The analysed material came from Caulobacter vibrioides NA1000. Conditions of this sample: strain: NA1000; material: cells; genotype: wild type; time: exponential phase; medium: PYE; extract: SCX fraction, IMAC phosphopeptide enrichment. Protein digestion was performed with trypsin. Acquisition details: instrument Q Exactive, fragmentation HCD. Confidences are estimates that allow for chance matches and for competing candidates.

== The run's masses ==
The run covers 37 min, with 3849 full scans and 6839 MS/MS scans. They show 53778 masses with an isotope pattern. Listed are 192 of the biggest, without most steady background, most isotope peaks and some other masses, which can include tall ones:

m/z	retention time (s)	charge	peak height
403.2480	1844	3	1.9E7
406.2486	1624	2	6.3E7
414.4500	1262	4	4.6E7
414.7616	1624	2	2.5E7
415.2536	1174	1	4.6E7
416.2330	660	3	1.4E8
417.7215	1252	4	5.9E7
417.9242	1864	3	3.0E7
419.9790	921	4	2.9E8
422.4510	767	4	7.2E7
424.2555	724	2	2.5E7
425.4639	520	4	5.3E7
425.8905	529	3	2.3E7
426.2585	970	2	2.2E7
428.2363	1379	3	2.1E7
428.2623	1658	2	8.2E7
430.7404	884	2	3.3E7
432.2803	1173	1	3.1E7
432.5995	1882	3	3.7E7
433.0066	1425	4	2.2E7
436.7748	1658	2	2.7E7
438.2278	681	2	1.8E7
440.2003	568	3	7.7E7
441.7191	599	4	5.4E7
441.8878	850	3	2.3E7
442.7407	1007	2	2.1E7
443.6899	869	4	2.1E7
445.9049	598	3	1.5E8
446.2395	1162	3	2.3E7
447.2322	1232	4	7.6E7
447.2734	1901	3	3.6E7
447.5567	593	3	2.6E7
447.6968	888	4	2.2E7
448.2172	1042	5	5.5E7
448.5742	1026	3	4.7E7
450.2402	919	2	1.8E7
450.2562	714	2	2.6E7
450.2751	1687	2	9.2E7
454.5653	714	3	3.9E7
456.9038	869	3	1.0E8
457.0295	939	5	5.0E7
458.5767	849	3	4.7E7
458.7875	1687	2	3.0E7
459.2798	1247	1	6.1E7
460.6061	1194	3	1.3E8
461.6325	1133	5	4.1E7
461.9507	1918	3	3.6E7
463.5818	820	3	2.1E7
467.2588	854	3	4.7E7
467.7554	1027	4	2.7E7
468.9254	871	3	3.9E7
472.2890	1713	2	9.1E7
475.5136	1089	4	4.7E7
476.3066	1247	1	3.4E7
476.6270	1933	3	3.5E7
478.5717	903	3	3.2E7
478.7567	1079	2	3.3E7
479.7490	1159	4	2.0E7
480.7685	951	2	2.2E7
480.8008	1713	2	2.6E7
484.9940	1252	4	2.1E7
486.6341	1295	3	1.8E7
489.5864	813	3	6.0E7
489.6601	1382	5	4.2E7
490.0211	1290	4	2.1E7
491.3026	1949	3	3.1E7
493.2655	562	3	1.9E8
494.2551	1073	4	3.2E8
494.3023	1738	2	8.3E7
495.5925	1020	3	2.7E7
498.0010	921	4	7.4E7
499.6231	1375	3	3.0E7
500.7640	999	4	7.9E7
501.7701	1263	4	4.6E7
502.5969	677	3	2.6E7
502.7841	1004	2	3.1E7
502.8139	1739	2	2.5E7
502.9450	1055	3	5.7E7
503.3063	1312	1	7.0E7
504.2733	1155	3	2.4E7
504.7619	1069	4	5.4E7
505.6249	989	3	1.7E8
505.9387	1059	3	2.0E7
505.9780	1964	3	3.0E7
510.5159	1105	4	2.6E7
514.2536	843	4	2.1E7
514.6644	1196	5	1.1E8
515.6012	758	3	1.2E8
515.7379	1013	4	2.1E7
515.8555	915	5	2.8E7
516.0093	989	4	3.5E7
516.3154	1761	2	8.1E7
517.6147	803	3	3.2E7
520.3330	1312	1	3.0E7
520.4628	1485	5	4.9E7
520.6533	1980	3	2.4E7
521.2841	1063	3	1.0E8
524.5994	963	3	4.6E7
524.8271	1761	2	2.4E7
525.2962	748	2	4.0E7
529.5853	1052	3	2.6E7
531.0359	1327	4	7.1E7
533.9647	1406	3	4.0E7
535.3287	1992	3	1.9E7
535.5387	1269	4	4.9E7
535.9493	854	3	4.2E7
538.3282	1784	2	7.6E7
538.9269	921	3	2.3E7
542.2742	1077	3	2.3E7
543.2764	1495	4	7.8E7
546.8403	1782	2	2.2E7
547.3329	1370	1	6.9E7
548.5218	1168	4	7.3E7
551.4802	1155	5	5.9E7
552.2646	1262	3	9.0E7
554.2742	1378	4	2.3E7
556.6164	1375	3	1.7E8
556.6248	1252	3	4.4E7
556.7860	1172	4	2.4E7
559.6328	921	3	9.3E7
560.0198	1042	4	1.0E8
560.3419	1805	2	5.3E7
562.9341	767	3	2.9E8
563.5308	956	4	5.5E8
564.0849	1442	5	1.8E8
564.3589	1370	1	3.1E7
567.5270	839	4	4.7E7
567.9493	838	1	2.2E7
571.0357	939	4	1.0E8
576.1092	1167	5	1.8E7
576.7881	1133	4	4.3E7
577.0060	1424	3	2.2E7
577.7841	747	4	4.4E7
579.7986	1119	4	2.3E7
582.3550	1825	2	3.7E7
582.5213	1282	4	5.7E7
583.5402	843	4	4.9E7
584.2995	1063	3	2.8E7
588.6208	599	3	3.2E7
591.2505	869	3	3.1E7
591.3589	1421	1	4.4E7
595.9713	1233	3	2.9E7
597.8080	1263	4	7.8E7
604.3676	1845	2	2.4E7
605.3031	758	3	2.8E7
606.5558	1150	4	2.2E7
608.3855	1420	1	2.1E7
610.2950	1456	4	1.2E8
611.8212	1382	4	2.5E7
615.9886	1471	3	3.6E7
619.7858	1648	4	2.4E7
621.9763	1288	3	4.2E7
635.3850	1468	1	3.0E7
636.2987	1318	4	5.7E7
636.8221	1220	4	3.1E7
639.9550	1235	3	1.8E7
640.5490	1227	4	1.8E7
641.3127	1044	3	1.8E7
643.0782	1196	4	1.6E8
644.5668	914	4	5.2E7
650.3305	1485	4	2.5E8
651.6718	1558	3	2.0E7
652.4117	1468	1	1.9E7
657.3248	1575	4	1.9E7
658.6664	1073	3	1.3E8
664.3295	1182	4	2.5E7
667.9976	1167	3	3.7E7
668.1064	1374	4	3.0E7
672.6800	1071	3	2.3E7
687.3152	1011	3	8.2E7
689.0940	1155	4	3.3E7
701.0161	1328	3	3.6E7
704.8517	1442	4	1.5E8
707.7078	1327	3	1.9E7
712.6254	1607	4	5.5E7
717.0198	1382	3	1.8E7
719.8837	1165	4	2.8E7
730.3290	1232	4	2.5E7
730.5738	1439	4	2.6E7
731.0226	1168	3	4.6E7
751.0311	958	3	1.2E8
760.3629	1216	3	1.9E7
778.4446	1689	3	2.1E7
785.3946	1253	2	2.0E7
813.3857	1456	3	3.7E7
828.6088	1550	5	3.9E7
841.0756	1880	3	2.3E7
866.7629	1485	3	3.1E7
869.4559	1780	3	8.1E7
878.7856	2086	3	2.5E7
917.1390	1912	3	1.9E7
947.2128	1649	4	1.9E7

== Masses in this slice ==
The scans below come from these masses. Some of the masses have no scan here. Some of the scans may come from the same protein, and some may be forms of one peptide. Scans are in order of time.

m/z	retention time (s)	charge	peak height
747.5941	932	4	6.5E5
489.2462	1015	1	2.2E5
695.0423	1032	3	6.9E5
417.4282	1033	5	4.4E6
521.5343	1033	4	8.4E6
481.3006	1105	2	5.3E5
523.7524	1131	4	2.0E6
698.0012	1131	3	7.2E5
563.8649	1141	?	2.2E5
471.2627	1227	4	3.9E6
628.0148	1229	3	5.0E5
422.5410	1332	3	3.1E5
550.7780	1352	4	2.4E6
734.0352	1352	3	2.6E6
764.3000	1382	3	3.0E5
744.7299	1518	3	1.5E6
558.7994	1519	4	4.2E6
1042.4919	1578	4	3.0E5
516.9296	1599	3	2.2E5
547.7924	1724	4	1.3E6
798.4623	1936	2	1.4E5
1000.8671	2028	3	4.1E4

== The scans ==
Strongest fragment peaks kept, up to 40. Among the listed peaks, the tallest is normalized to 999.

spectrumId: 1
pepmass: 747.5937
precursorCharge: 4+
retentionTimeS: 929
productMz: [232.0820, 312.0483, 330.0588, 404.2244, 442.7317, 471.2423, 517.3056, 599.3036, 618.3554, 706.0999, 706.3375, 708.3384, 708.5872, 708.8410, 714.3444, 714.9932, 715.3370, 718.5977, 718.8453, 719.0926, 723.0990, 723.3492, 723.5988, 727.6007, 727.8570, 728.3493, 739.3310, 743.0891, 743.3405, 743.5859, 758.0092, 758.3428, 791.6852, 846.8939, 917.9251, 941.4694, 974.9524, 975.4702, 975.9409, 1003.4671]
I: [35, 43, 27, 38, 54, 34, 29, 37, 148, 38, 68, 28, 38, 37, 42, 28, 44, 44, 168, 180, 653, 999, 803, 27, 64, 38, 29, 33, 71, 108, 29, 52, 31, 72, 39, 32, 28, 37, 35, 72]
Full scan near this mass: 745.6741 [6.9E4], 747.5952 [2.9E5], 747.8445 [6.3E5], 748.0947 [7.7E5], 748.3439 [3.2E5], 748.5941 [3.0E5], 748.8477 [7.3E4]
Best match: S[Phospho]MNNVGRPTRPEAANDAANGHETLTGAR - moderate or SMNNVGRPT[Phospho]RPEAANDAANGHETLTGAR - very weak
The site of the modification is ambiguous.
Ion assignments, assuming the first: 404.2244: y4 | 517.3056: y5 | 618.3554: y6 | 442.7317: y8^2+ | 941.4694: y9 | 471.2423: y9^2+ | 599.3036: y12^2+ | 846.8939: b16-98^2+ | 917.9251: b18-98^2+ | 974.9524: b19-98^2+ | 1003.4671: b20-98^2+ | 723.0990: precursor-98^4+ | 743.0891: precursor-18^4+ | 743.3405: precursor-17^4+ | 723.3492: precursor-98^4+ iso1 | 723.5988: precursor-98^4+ iso2 | 743.5859: precursor-17^4+ iso1

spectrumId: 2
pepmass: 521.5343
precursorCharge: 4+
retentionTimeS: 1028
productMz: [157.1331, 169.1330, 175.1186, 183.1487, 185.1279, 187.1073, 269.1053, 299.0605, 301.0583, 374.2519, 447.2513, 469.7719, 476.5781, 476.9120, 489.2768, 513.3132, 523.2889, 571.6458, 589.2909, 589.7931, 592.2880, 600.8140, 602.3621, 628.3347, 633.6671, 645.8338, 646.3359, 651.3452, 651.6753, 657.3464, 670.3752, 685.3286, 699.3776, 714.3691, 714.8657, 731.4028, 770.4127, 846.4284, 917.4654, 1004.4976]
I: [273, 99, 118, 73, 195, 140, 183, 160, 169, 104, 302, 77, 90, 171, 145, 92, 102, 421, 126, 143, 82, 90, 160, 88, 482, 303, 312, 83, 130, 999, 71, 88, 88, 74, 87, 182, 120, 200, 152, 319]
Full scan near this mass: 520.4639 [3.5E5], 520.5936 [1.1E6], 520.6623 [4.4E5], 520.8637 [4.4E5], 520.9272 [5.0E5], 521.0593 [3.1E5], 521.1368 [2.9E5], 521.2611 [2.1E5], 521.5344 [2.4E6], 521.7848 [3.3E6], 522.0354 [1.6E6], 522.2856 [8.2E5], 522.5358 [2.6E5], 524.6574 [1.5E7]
Best match: IAADLRDKPVSADELDRAK - very strong
Ion assignments: 374.2519: y3 | 489.2768: y4 | 602.3621: y5 | 731.4028: y6 | 846.4284: y7 | 917.4654: y8 | 1004.4976: y9 | 600.8140: y11^2+ | 571.6458: y15^3+ | 633.6671: y17^3+ | 657.3464: y18^3+ | 185.1279: b2 | 646.3359: b18^3+ | 714.3691: y6-17 | 157.1331: a2 | 187.1073: VS internal | 513.3132: LRDK internal

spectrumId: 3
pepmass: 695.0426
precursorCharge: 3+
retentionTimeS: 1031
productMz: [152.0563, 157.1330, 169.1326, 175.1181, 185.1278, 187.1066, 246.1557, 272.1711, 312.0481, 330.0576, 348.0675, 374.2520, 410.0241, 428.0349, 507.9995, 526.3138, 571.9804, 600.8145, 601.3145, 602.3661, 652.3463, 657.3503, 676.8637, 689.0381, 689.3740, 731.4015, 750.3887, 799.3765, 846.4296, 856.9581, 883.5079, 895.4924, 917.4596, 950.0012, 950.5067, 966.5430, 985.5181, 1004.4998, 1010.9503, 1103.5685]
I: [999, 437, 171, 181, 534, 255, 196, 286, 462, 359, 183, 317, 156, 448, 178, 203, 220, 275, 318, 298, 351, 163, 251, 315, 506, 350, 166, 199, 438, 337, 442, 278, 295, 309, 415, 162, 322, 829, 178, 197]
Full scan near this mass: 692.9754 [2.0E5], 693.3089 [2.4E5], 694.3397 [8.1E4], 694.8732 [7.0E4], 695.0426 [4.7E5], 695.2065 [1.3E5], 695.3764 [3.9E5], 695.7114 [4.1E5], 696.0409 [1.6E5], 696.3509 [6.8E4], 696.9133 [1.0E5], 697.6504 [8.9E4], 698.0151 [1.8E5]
Same neutral mass as scan 2, at another charge and at about the same time. The peaks in common include scan 2's y3, y5, y6, y7, y8, y9, y11^2+ and y18^3+.
Best match: IAADLRDKPVSADELDRAK - very strong
Ion assignments: 374.2520: y3 | 602.3661: y5 | 731.4015: y6 | 846.4296: y7 | 917.4596: y8 | 1004.4998: y9 | 1103.5685: y10 | 600.8145: y11^2+ | 856.9581: y15^2+ | 950.0012: y17^2+ | 985.5181: y18^2+ | 657.3503: y18^3+ | 185.1278: b2 | 883.5079: b8 | 676.8637: b13^2+ | 157.1330: a2 | 689.0381: precursor-18^3+ | 689.3740: precursor-17^3+ | 187.1066: VS internal | 601.3145: y11^2+ iso1 | 950.5067: y17^2+ iso1

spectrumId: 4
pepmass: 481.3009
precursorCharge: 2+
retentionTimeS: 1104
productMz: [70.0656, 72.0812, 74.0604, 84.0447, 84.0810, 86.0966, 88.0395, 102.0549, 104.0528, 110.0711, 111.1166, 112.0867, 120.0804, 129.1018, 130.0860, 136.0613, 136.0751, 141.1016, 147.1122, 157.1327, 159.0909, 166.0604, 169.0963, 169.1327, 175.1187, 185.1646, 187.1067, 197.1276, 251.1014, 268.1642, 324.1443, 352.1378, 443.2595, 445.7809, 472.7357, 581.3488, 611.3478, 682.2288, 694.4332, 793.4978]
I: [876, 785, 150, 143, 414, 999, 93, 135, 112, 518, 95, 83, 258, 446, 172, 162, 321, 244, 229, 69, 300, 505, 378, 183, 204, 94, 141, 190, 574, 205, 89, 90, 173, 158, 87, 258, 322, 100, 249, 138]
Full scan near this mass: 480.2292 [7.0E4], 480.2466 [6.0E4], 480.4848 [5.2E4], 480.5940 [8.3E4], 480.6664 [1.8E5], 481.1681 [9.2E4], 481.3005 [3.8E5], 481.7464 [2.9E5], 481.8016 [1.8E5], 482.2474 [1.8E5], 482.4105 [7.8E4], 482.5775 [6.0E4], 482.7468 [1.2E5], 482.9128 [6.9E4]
Best match: APVIVHLGR - very strong
Ion assignments: 175.1187: y1 | 581.3488: y5 | 694.4332: y6 | 793.4978: y7 | 445.7809: y8^2+ | 169.0963: b2 | 268.1642: b3 | 141.1016: a2 | 169.1327: PV-28 internal | 197.1276: PV internal | 70.0656: Imm-P | 72.0812: Imm-V | 86.0966: Imm-L/I | 110.0711: Imm-H | 112.0867: Imm-R-17

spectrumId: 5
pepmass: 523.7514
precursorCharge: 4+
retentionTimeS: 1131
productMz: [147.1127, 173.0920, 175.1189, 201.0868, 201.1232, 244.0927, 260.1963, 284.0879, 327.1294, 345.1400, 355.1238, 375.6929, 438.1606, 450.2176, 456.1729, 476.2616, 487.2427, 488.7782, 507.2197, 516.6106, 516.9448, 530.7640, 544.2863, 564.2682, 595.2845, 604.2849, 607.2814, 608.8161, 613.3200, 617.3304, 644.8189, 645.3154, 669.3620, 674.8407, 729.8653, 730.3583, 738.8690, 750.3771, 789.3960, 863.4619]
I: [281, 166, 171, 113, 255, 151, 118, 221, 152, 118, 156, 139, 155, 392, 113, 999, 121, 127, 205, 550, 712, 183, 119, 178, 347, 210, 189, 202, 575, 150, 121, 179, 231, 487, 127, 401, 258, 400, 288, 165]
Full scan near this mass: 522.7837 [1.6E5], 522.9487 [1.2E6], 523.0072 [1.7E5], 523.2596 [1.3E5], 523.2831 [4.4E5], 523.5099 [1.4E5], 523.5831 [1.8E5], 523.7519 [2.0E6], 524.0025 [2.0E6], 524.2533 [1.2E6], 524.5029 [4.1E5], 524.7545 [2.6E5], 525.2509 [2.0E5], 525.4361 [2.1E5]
Best match: AAEGDATQDQELLHHPGFR - very strong
Ion assignments: 175.1189: y1 | 476.2616: y4 | 613.3200: y5 | 750.3771: y6 | 375.6929: y6^2+ | 863.4619: y7 | 488.7782: y8^2+ | 617.3304: y10^2+ | 674.8407: y11^2+ | 738.8690: y12^2+ | 789.3960: y13^2+ | 608.8161: y10-17^2+ | 729.8653: y12-18^2+ | 730.3583: y12-17^2+ | 173.0920: AT internal | 201.0868: AE internal | 244.0927: QD internal | 327.1294: TQD-18 internal | 345.1400: TQD internal

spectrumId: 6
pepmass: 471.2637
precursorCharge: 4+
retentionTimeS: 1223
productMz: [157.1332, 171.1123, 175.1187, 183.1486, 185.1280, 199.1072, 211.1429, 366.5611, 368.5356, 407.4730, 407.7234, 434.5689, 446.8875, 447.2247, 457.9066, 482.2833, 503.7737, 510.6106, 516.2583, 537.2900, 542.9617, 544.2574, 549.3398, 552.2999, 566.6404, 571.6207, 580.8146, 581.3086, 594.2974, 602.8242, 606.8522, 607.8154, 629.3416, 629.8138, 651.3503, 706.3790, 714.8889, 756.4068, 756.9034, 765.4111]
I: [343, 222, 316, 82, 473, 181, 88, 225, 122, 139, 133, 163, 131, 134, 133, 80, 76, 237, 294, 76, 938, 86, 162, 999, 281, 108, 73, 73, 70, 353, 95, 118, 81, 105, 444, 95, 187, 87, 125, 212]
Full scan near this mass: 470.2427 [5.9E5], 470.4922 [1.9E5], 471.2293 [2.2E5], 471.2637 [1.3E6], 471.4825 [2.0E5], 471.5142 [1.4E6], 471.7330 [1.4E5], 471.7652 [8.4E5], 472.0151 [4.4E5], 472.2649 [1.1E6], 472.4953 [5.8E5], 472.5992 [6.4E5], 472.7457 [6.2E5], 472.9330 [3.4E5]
Best match: LAAPTTDDARLPMVVRR - strong
Ion assignments: 175.1187: y1 | 549.3398: y9^2+ | 366.5611: y9^3+ | 606.8522: y10^2+ | 714.8889: y12^2+ | 765.4111: y13^2+ | 510.6106: y13^3+ | 542.9617: y14^3+ | 407.4730: y14^4+ | 566.6404: y15^3+ | 185.1280: b2 | 706.3790: y12-17^2+ | 756.4068: y13-18^2+ | 756.9034: y13-17^2+ | 602.8242: b12-18^2+ | 157.1332: a2 | 171.1123: PT-28 internal | 183.1486: LP-28 internal | 199.1072: PT internal | 211.1429: LP internal | 407.7234: y14^4+ iso1

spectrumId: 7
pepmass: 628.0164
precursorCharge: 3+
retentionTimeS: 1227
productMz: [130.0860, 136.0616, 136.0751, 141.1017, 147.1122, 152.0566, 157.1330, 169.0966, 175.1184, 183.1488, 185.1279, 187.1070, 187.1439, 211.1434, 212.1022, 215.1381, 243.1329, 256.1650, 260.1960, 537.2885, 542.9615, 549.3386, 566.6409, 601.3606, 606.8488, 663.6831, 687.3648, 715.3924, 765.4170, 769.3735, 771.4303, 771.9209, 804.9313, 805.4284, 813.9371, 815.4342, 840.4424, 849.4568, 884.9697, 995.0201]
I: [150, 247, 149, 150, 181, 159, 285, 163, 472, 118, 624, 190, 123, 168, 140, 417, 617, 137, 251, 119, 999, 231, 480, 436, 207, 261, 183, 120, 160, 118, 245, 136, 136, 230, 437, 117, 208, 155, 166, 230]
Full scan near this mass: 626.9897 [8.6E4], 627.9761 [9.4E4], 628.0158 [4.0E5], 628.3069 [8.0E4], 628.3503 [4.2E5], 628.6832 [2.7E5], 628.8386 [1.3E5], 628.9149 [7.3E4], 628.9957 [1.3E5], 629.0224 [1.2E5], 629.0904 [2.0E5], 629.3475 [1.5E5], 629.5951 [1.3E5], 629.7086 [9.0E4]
Same neutral mass as scan 6, in a different charge state and at about the same time. The peaks in common include that scan's b2, y1, y9^2+, y10^2+, y13^2+, y14^3+ and y15^3+.
Best match: LAAPTTDDARLPMVVRR - strong
Ion assignments: 175.1184: y1 | 549.3386: y9^2+ | 606.8488: y10^2+ | 765.4170: y13^2+ | 813.9371: y14^2+ | 542.9615: y14^3+ | 849.4568: y15^2+ | 566.6409: y15^3+ | 884.9697: y16^2+ | 185.1279: b2 | 256.1650: b3 | 804.9313: y14-18^2+ | 805.4284: y14-17^2+ | 157.1330: a2

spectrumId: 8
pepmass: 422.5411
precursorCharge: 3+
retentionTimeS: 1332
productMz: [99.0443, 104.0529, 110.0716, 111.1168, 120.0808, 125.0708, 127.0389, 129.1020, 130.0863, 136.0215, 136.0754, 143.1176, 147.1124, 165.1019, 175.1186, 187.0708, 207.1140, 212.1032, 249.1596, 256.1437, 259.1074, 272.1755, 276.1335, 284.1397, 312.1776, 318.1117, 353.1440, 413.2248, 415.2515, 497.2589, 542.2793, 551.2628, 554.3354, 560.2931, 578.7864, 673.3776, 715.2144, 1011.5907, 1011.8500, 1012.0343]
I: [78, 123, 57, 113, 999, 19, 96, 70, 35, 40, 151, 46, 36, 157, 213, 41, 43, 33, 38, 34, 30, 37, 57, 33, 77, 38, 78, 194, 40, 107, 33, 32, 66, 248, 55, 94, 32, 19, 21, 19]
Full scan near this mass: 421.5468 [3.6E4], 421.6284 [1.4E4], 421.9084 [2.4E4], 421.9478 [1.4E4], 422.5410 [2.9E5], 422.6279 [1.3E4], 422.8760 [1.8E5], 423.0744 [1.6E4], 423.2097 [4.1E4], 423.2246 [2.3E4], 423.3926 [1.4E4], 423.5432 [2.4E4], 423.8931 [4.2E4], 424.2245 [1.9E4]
Best match: FQEGMLFTHR - very strong
Ion assignments: 175.1186: y1 | 312.1776: y2 | 413.2248: y3 | 207.1140: y3^2+ | 560.2931: y4 | 673.3776: y5 | 276.1335: b2 | 542.2793: y4-18 | 551.2628: y9-17^2+ | 259.1074: b2-17 | 187.0708: EG internal | 318.1117: EGM internal | 104.0529: Imm-M | 110.0716: Imm-H | 120.0808: Imm-F

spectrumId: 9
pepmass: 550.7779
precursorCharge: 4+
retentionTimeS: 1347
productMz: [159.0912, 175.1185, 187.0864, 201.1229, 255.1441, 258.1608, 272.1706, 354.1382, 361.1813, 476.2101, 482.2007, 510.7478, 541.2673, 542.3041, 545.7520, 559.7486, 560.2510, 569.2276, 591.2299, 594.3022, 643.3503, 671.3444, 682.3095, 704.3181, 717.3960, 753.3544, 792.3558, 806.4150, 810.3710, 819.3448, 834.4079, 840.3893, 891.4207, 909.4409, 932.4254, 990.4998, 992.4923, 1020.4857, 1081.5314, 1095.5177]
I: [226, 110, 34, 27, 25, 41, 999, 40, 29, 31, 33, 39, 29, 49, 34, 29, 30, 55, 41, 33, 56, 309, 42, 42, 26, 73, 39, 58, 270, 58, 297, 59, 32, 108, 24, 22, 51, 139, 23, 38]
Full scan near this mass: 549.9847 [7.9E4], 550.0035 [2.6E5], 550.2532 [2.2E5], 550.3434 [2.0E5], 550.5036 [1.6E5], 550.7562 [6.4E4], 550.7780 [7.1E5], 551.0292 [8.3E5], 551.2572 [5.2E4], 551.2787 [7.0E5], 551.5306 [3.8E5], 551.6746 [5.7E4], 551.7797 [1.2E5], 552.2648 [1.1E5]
Best match: ARVTNEYWVGALSGAHTDPR - strong
Ion assignments: 175.1185: y1 | 272.1706: y2 | 753.3544: y7 | 840.3893: y8 | 1081.5314: y11 | 541.2673: y11^2+ | 361.1813: y11^3+ | 542.3041: b5 | 671.3444: b6 | 834.4079: b7 | 1020.4857: b8 | 510.7478: b8^2+ | 255.1441: y2-17 | 643.3503: a6 | 806.4150: a7 | 992.4923: a8 | 201.1229: VT internal | 354.1382: HTD internal | 159.0912: Imm-W

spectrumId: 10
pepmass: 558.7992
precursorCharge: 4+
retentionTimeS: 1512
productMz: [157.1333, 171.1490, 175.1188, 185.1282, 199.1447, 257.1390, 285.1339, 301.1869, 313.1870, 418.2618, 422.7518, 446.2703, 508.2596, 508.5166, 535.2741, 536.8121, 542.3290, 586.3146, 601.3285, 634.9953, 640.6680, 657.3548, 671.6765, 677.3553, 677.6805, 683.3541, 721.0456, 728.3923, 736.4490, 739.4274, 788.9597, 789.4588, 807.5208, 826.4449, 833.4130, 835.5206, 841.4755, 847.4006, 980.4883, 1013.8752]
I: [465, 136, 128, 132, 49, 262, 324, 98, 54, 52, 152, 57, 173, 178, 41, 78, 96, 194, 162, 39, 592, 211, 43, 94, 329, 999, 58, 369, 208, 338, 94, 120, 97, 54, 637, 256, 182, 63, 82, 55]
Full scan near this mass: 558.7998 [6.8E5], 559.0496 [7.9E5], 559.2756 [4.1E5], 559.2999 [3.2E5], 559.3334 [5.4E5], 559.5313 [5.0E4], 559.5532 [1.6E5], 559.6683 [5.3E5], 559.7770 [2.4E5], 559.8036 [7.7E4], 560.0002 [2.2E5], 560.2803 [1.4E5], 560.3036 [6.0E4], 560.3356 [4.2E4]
Best match: AIQYGVRQDELDREIASLR - very strong
Ion assignments: 175.1188: y1 | 446.2703: y4 | 422.7518: y7^2+ | 536.8121: y9^2+ | 601.3285: y10^2+ | 586.3146: y15^3+ | 640.6680: y16^3+ | 683.3541: y17^3+ | 721.0456: y18^3+ | 185.1282: b2 | 313.1870: b3 | 542.3290: y5-17 | 157.1333: a2

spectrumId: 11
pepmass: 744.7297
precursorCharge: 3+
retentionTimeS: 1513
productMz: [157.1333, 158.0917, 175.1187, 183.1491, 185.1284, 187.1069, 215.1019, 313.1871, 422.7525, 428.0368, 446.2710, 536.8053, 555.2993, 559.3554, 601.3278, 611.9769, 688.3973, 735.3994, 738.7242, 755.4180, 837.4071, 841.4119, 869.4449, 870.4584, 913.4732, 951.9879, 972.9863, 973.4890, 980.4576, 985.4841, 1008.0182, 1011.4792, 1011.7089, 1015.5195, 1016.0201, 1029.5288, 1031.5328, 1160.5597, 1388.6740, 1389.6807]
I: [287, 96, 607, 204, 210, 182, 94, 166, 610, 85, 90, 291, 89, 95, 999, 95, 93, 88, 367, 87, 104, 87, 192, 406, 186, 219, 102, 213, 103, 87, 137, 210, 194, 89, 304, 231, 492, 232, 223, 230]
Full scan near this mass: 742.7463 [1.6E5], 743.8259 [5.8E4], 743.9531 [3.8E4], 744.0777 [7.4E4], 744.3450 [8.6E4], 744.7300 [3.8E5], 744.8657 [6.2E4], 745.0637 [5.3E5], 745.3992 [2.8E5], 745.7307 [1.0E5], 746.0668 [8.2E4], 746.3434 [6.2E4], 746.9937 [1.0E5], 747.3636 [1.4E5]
The same neutral mass as scan 10, in a different charge state and at about the same time. Shared peaks include scan 10's b2, b3, y1, y4, y7^2+, y9^2+ and y10^2+.
Best match: AIQYGVRQDELDREIASLR - very strong
Ion assignments: 175.1187: y1 | 446.2710: y4 | 559.3554: y5 | 688.3973: y6 | 422.7525: y7^2+ | 536.8053: y9^2+ | 601.3278: y10^2+ | 185.1284: b2 | 313.1871: b3 | 1031.5328: b9 | 1160.5597: b10 | 1388.6740: b12 | 837.4071: b14^2+ | 972.9863: b17^2+ | 1029.5288: b18^2+ | 158.0917: y1-17 | 870.4584: y15-17^2+ | 951.9879: y16-17^2+ | 1015.5195: y17-18^2+ | 1016.0201: y17-17^2+ | 157.1333: a2 | 738.7242: precursor-18^3+ | 973.4890: b17^2+ iso1 | 1389.6807: b12 iso1

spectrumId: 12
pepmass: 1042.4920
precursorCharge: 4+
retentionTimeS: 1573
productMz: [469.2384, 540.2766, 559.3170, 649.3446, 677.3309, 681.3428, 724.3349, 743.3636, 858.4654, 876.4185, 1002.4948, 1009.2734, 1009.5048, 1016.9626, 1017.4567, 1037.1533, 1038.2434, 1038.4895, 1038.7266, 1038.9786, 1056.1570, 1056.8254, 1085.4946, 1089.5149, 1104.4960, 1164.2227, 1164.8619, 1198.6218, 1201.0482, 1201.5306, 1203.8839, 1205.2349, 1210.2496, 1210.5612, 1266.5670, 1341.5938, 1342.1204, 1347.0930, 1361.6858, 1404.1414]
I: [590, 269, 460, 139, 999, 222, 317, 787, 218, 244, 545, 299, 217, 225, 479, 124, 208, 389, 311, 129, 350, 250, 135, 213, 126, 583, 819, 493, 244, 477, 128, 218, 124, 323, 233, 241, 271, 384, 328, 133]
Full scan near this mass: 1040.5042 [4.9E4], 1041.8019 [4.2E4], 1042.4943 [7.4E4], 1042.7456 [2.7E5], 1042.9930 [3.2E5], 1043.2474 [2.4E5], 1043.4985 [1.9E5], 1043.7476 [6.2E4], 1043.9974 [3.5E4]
Best match: [Formyl]-AAVQAAHPEVPVYIYESSGHGFNNDGRPDSDLADAELAR - very weak
Ion assignments: 559.3170: y5 | 858.4654: y8 | 743.3636: y14^2+ | 1016.9626: y19^2+ | 1085.4946: y20^2+ | 1201.0482: y23^2+ | 1347.0930: y25^2+ | 1164.2227: y32^3+ | 469.2384: b5 | 540.2766: b6 | 677.3309: b7 | 1002.4948: b10 | 1198.6218: b12 | 1361.6858: b13 | 681.3428: b13^2+ | 1341.5938: b25^2+ | 1038.2434: precursor-17^4+ | 1017.4567: y19^2+ iso1 | 1038.4895: precursor-17^4+ iso1

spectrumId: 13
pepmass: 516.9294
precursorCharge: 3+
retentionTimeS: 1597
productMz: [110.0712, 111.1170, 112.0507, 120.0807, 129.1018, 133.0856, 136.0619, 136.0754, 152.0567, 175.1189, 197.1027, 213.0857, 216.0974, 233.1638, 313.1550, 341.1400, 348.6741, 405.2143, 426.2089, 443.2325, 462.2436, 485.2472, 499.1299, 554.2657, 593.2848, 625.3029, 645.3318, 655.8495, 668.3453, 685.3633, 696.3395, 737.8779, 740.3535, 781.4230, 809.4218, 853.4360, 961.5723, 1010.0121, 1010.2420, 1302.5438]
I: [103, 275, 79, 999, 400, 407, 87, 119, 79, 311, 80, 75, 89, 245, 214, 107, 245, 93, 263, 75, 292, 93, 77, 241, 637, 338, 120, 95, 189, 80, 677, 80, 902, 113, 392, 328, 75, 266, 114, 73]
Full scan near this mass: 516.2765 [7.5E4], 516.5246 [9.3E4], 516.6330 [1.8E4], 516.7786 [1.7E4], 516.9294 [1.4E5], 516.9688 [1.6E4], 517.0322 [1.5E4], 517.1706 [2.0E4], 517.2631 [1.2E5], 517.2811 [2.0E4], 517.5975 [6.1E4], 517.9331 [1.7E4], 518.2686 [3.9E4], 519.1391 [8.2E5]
Best match: GRPDQAALFMTWR - very strong
Ion assignments: 175.1189: y1 | 462.2436: y3 | 593.2848: y4 | 740.3535: y5 | 853.4360: y6 | 426.2089: b4 | 554.2657: b5 | 625.3029: b6 | 313.1550: b6^2+ | 696.3395: b7 | 348.6741: b7^2+ | 809.4218: b8 | 405.2143: b8^2+ | 197.1027: b2-17 | 668.3453: a7 | 781.4230: a8 | 213.0857: PD internal | 120.0807: Imm-F

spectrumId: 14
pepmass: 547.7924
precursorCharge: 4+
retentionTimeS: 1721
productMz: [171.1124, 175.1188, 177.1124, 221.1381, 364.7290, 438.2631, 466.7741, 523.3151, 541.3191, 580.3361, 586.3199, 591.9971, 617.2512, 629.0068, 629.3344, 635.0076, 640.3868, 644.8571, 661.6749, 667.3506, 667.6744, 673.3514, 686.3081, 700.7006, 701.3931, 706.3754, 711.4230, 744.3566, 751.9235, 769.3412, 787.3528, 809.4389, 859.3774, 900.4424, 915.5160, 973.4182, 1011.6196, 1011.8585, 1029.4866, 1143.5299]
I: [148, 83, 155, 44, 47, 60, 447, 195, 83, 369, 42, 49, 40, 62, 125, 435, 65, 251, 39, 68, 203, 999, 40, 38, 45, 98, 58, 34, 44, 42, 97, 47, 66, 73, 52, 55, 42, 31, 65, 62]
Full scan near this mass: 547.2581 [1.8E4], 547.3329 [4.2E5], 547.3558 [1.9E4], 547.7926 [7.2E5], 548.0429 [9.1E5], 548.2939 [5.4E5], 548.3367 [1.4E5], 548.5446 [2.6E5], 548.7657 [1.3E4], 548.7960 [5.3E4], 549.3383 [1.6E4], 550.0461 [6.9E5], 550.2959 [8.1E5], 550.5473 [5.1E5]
Best match: AVDERDTLENLGFAVLNRR - very strong
Ion assignments: 175.1188: y1 | 364.7290: y6^2+ | 438.2631: y7^2+ | 466.7741: y8^2+ | 523.3151: y9^2+ | 580.3361: y10^2+ | 644.8571: y11^2+ | 701.3931: y12^2+ | 751.9235: y13^2+ | 809.4389: y14^2+ | 591.9971: y15^3+ | 635.0076: y16^3+ | 673.3514: y17^3+ | 706.3754: y18^3+ | 171.1124: b2 | 686.3081: b6 | 787.3528: b7 | 900.4424: b8 | 1029.4866: b9 | 1143.5299: b10 | 541.3191: y4-17 | 640.3868: y5-17 | 711.4230: y6-17 | 915.5160: y8-17 | 769.3412: b7-18

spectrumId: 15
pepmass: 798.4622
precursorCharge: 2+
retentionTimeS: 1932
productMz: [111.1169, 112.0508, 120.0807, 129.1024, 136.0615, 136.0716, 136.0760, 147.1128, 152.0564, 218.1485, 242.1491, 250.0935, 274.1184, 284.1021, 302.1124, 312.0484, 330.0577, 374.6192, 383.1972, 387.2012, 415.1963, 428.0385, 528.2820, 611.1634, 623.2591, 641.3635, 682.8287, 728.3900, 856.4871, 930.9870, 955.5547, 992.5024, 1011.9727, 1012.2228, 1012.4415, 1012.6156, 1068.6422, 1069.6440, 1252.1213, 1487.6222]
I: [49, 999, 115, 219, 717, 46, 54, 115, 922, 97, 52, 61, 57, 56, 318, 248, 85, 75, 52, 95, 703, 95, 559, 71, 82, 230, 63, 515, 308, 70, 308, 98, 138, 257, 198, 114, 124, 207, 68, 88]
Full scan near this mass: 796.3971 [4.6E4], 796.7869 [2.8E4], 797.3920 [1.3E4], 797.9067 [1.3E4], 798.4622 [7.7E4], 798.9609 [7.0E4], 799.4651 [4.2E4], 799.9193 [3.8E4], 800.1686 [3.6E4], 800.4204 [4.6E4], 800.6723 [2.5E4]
Best match: [Formyl]-SWLLLVKPEAAAAAK - strong
Ion assignments: 147.1128: y1 | 218.1485: y2 | 728.3900: y8 | 856.4871: y9 | 955.5547: y10 | 1068.6422: y11 | 302.1124: b2 | 415.1963: b3 | 528.2820: b4 | 641.3635: b5 | 129.1024: y1-18 | 284.1021: b2-18 | 274.1184: a2 | 387.2012: a3

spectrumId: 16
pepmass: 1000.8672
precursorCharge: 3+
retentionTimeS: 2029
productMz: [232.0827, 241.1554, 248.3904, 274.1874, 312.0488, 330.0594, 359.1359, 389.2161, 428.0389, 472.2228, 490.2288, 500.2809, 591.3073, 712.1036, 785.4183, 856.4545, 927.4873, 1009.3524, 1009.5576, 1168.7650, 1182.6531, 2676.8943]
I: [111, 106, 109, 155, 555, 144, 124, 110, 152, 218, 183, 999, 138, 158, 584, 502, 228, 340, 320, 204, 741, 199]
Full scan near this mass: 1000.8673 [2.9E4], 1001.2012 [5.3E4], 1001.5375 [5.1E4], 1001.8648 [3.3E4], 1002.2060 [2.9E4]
Best match: SMTGLFPPGSTFKPTVGLAALAAGIDPDIR - weak or SMTGLFPPGSTFKPTVGLAALAAGIDPEVR - very weak
The fragments do not clearly separate these candidates.
Ion assignments, assuming the first: 500.2809: y4 | 785.4183: y7 | 856.4545: y8 | 927.4873: y9 | 1182.6531: y12 | 490.2288: b5 | 359.1359: b4-18 | 472.2228: b5-18

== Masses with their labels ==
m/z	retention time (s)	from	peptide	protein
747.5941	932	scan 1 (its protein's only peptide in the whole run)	S[Phospho]MNNVGRPTRPEAANDAANGHETLTGAR (site uncertain)	gcvPB (rests on one peptide)
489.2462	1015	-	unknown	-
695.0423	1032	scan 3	IAADLRDKPVSADELDRAK	Peptidase, M16 family (A0A0H3CCX1)
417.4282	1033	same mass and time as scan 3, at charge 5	IAADLRDKPVSADELDRAK	Peptidase, M16 family (A0A0H3CCX1)
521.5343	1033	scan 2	IAADLRDKPVSADELDRAK	Peptidase, M16 family (A0A0H3CCX1)
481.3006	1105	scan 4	APVIVHLGR	Carboxymethylenebutenolidase (A0A0H3C611)
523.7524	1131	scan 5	AAEGDATQDQELLHHPGFR	Cell elongation specific D,D-transpeptidase (A0A0H3C8J0)
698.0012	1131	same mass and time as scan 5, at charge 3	AAEGDATQDQELLHHPGFR	Cell elongation specific D,D-transpeptidase (A0A0H3C8J0)
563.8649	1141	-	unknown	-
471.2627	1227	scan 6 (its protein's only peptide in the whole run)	LAAPTTDDARLPMVVRR	trpA (rests on one peptide)
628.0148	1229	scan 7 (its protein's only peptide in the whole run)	LAAPTTDDARLPMVVRR	trpA (rests on one peptide)
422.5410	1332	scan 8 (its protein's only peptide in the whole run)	FQEGMLFTHR	NAD(FAD)-utilizing dehydrogenase (A0A0H3C7P9) (rests on one peptide)
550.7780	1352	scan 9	ARVTNEYWVGALSGAHTDPR	Peptidase, M16 family (A0A0H3CCX1)
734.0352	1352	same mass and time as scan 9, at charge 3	ARVTNEYWVGALSGAHTDPR	Peptidase, M16 family (A0A0H3CCX1)
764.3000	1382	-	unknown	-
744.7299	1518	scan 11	AIQYGVRQDELDREIASLR	Peptidase, M16 family (A0A0H3CCX1)
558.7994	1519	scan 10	AIQYGVRQDELDREIASLR	Peptidase, M16 family (A0A0H3CCX1)
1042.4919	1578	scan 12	[Formyl]-AAVQAAHPEVPVYIYESSGHGFNNDGRPDSDLADAELAR (only a guess)	Carboxymethylenebutenolidase (A0A0H3C611), if the peptide is right
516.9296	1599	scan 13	GRPDQAALFMTWR	Peptidase, M16 family (A0A0H3CCX1)
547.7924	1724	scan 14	AVDERDTLENLGFAVLNRR	Peptidase, M16 family (A0A0H3CCX1)
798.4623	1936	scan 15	[Formyl]-SWLLLVKPEAAAAAK	Peptidase, M16 family (A0A0H3CCX1)
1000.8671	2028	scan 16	SMTGLFPPGSTFKPTVGLAALAAGIDPDIR (only a guess)	-

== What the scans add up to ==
- Scans 2, 3, 9, 10, 11, 13, 14 and 15: 6 peptides of Peptidase, M16 family (CCNA_02721, A0A0H3CCX1). These scans cover residues 339-357, 411-429, 794-806, 882-900, 910-929 and 962-976 of its 976 residues.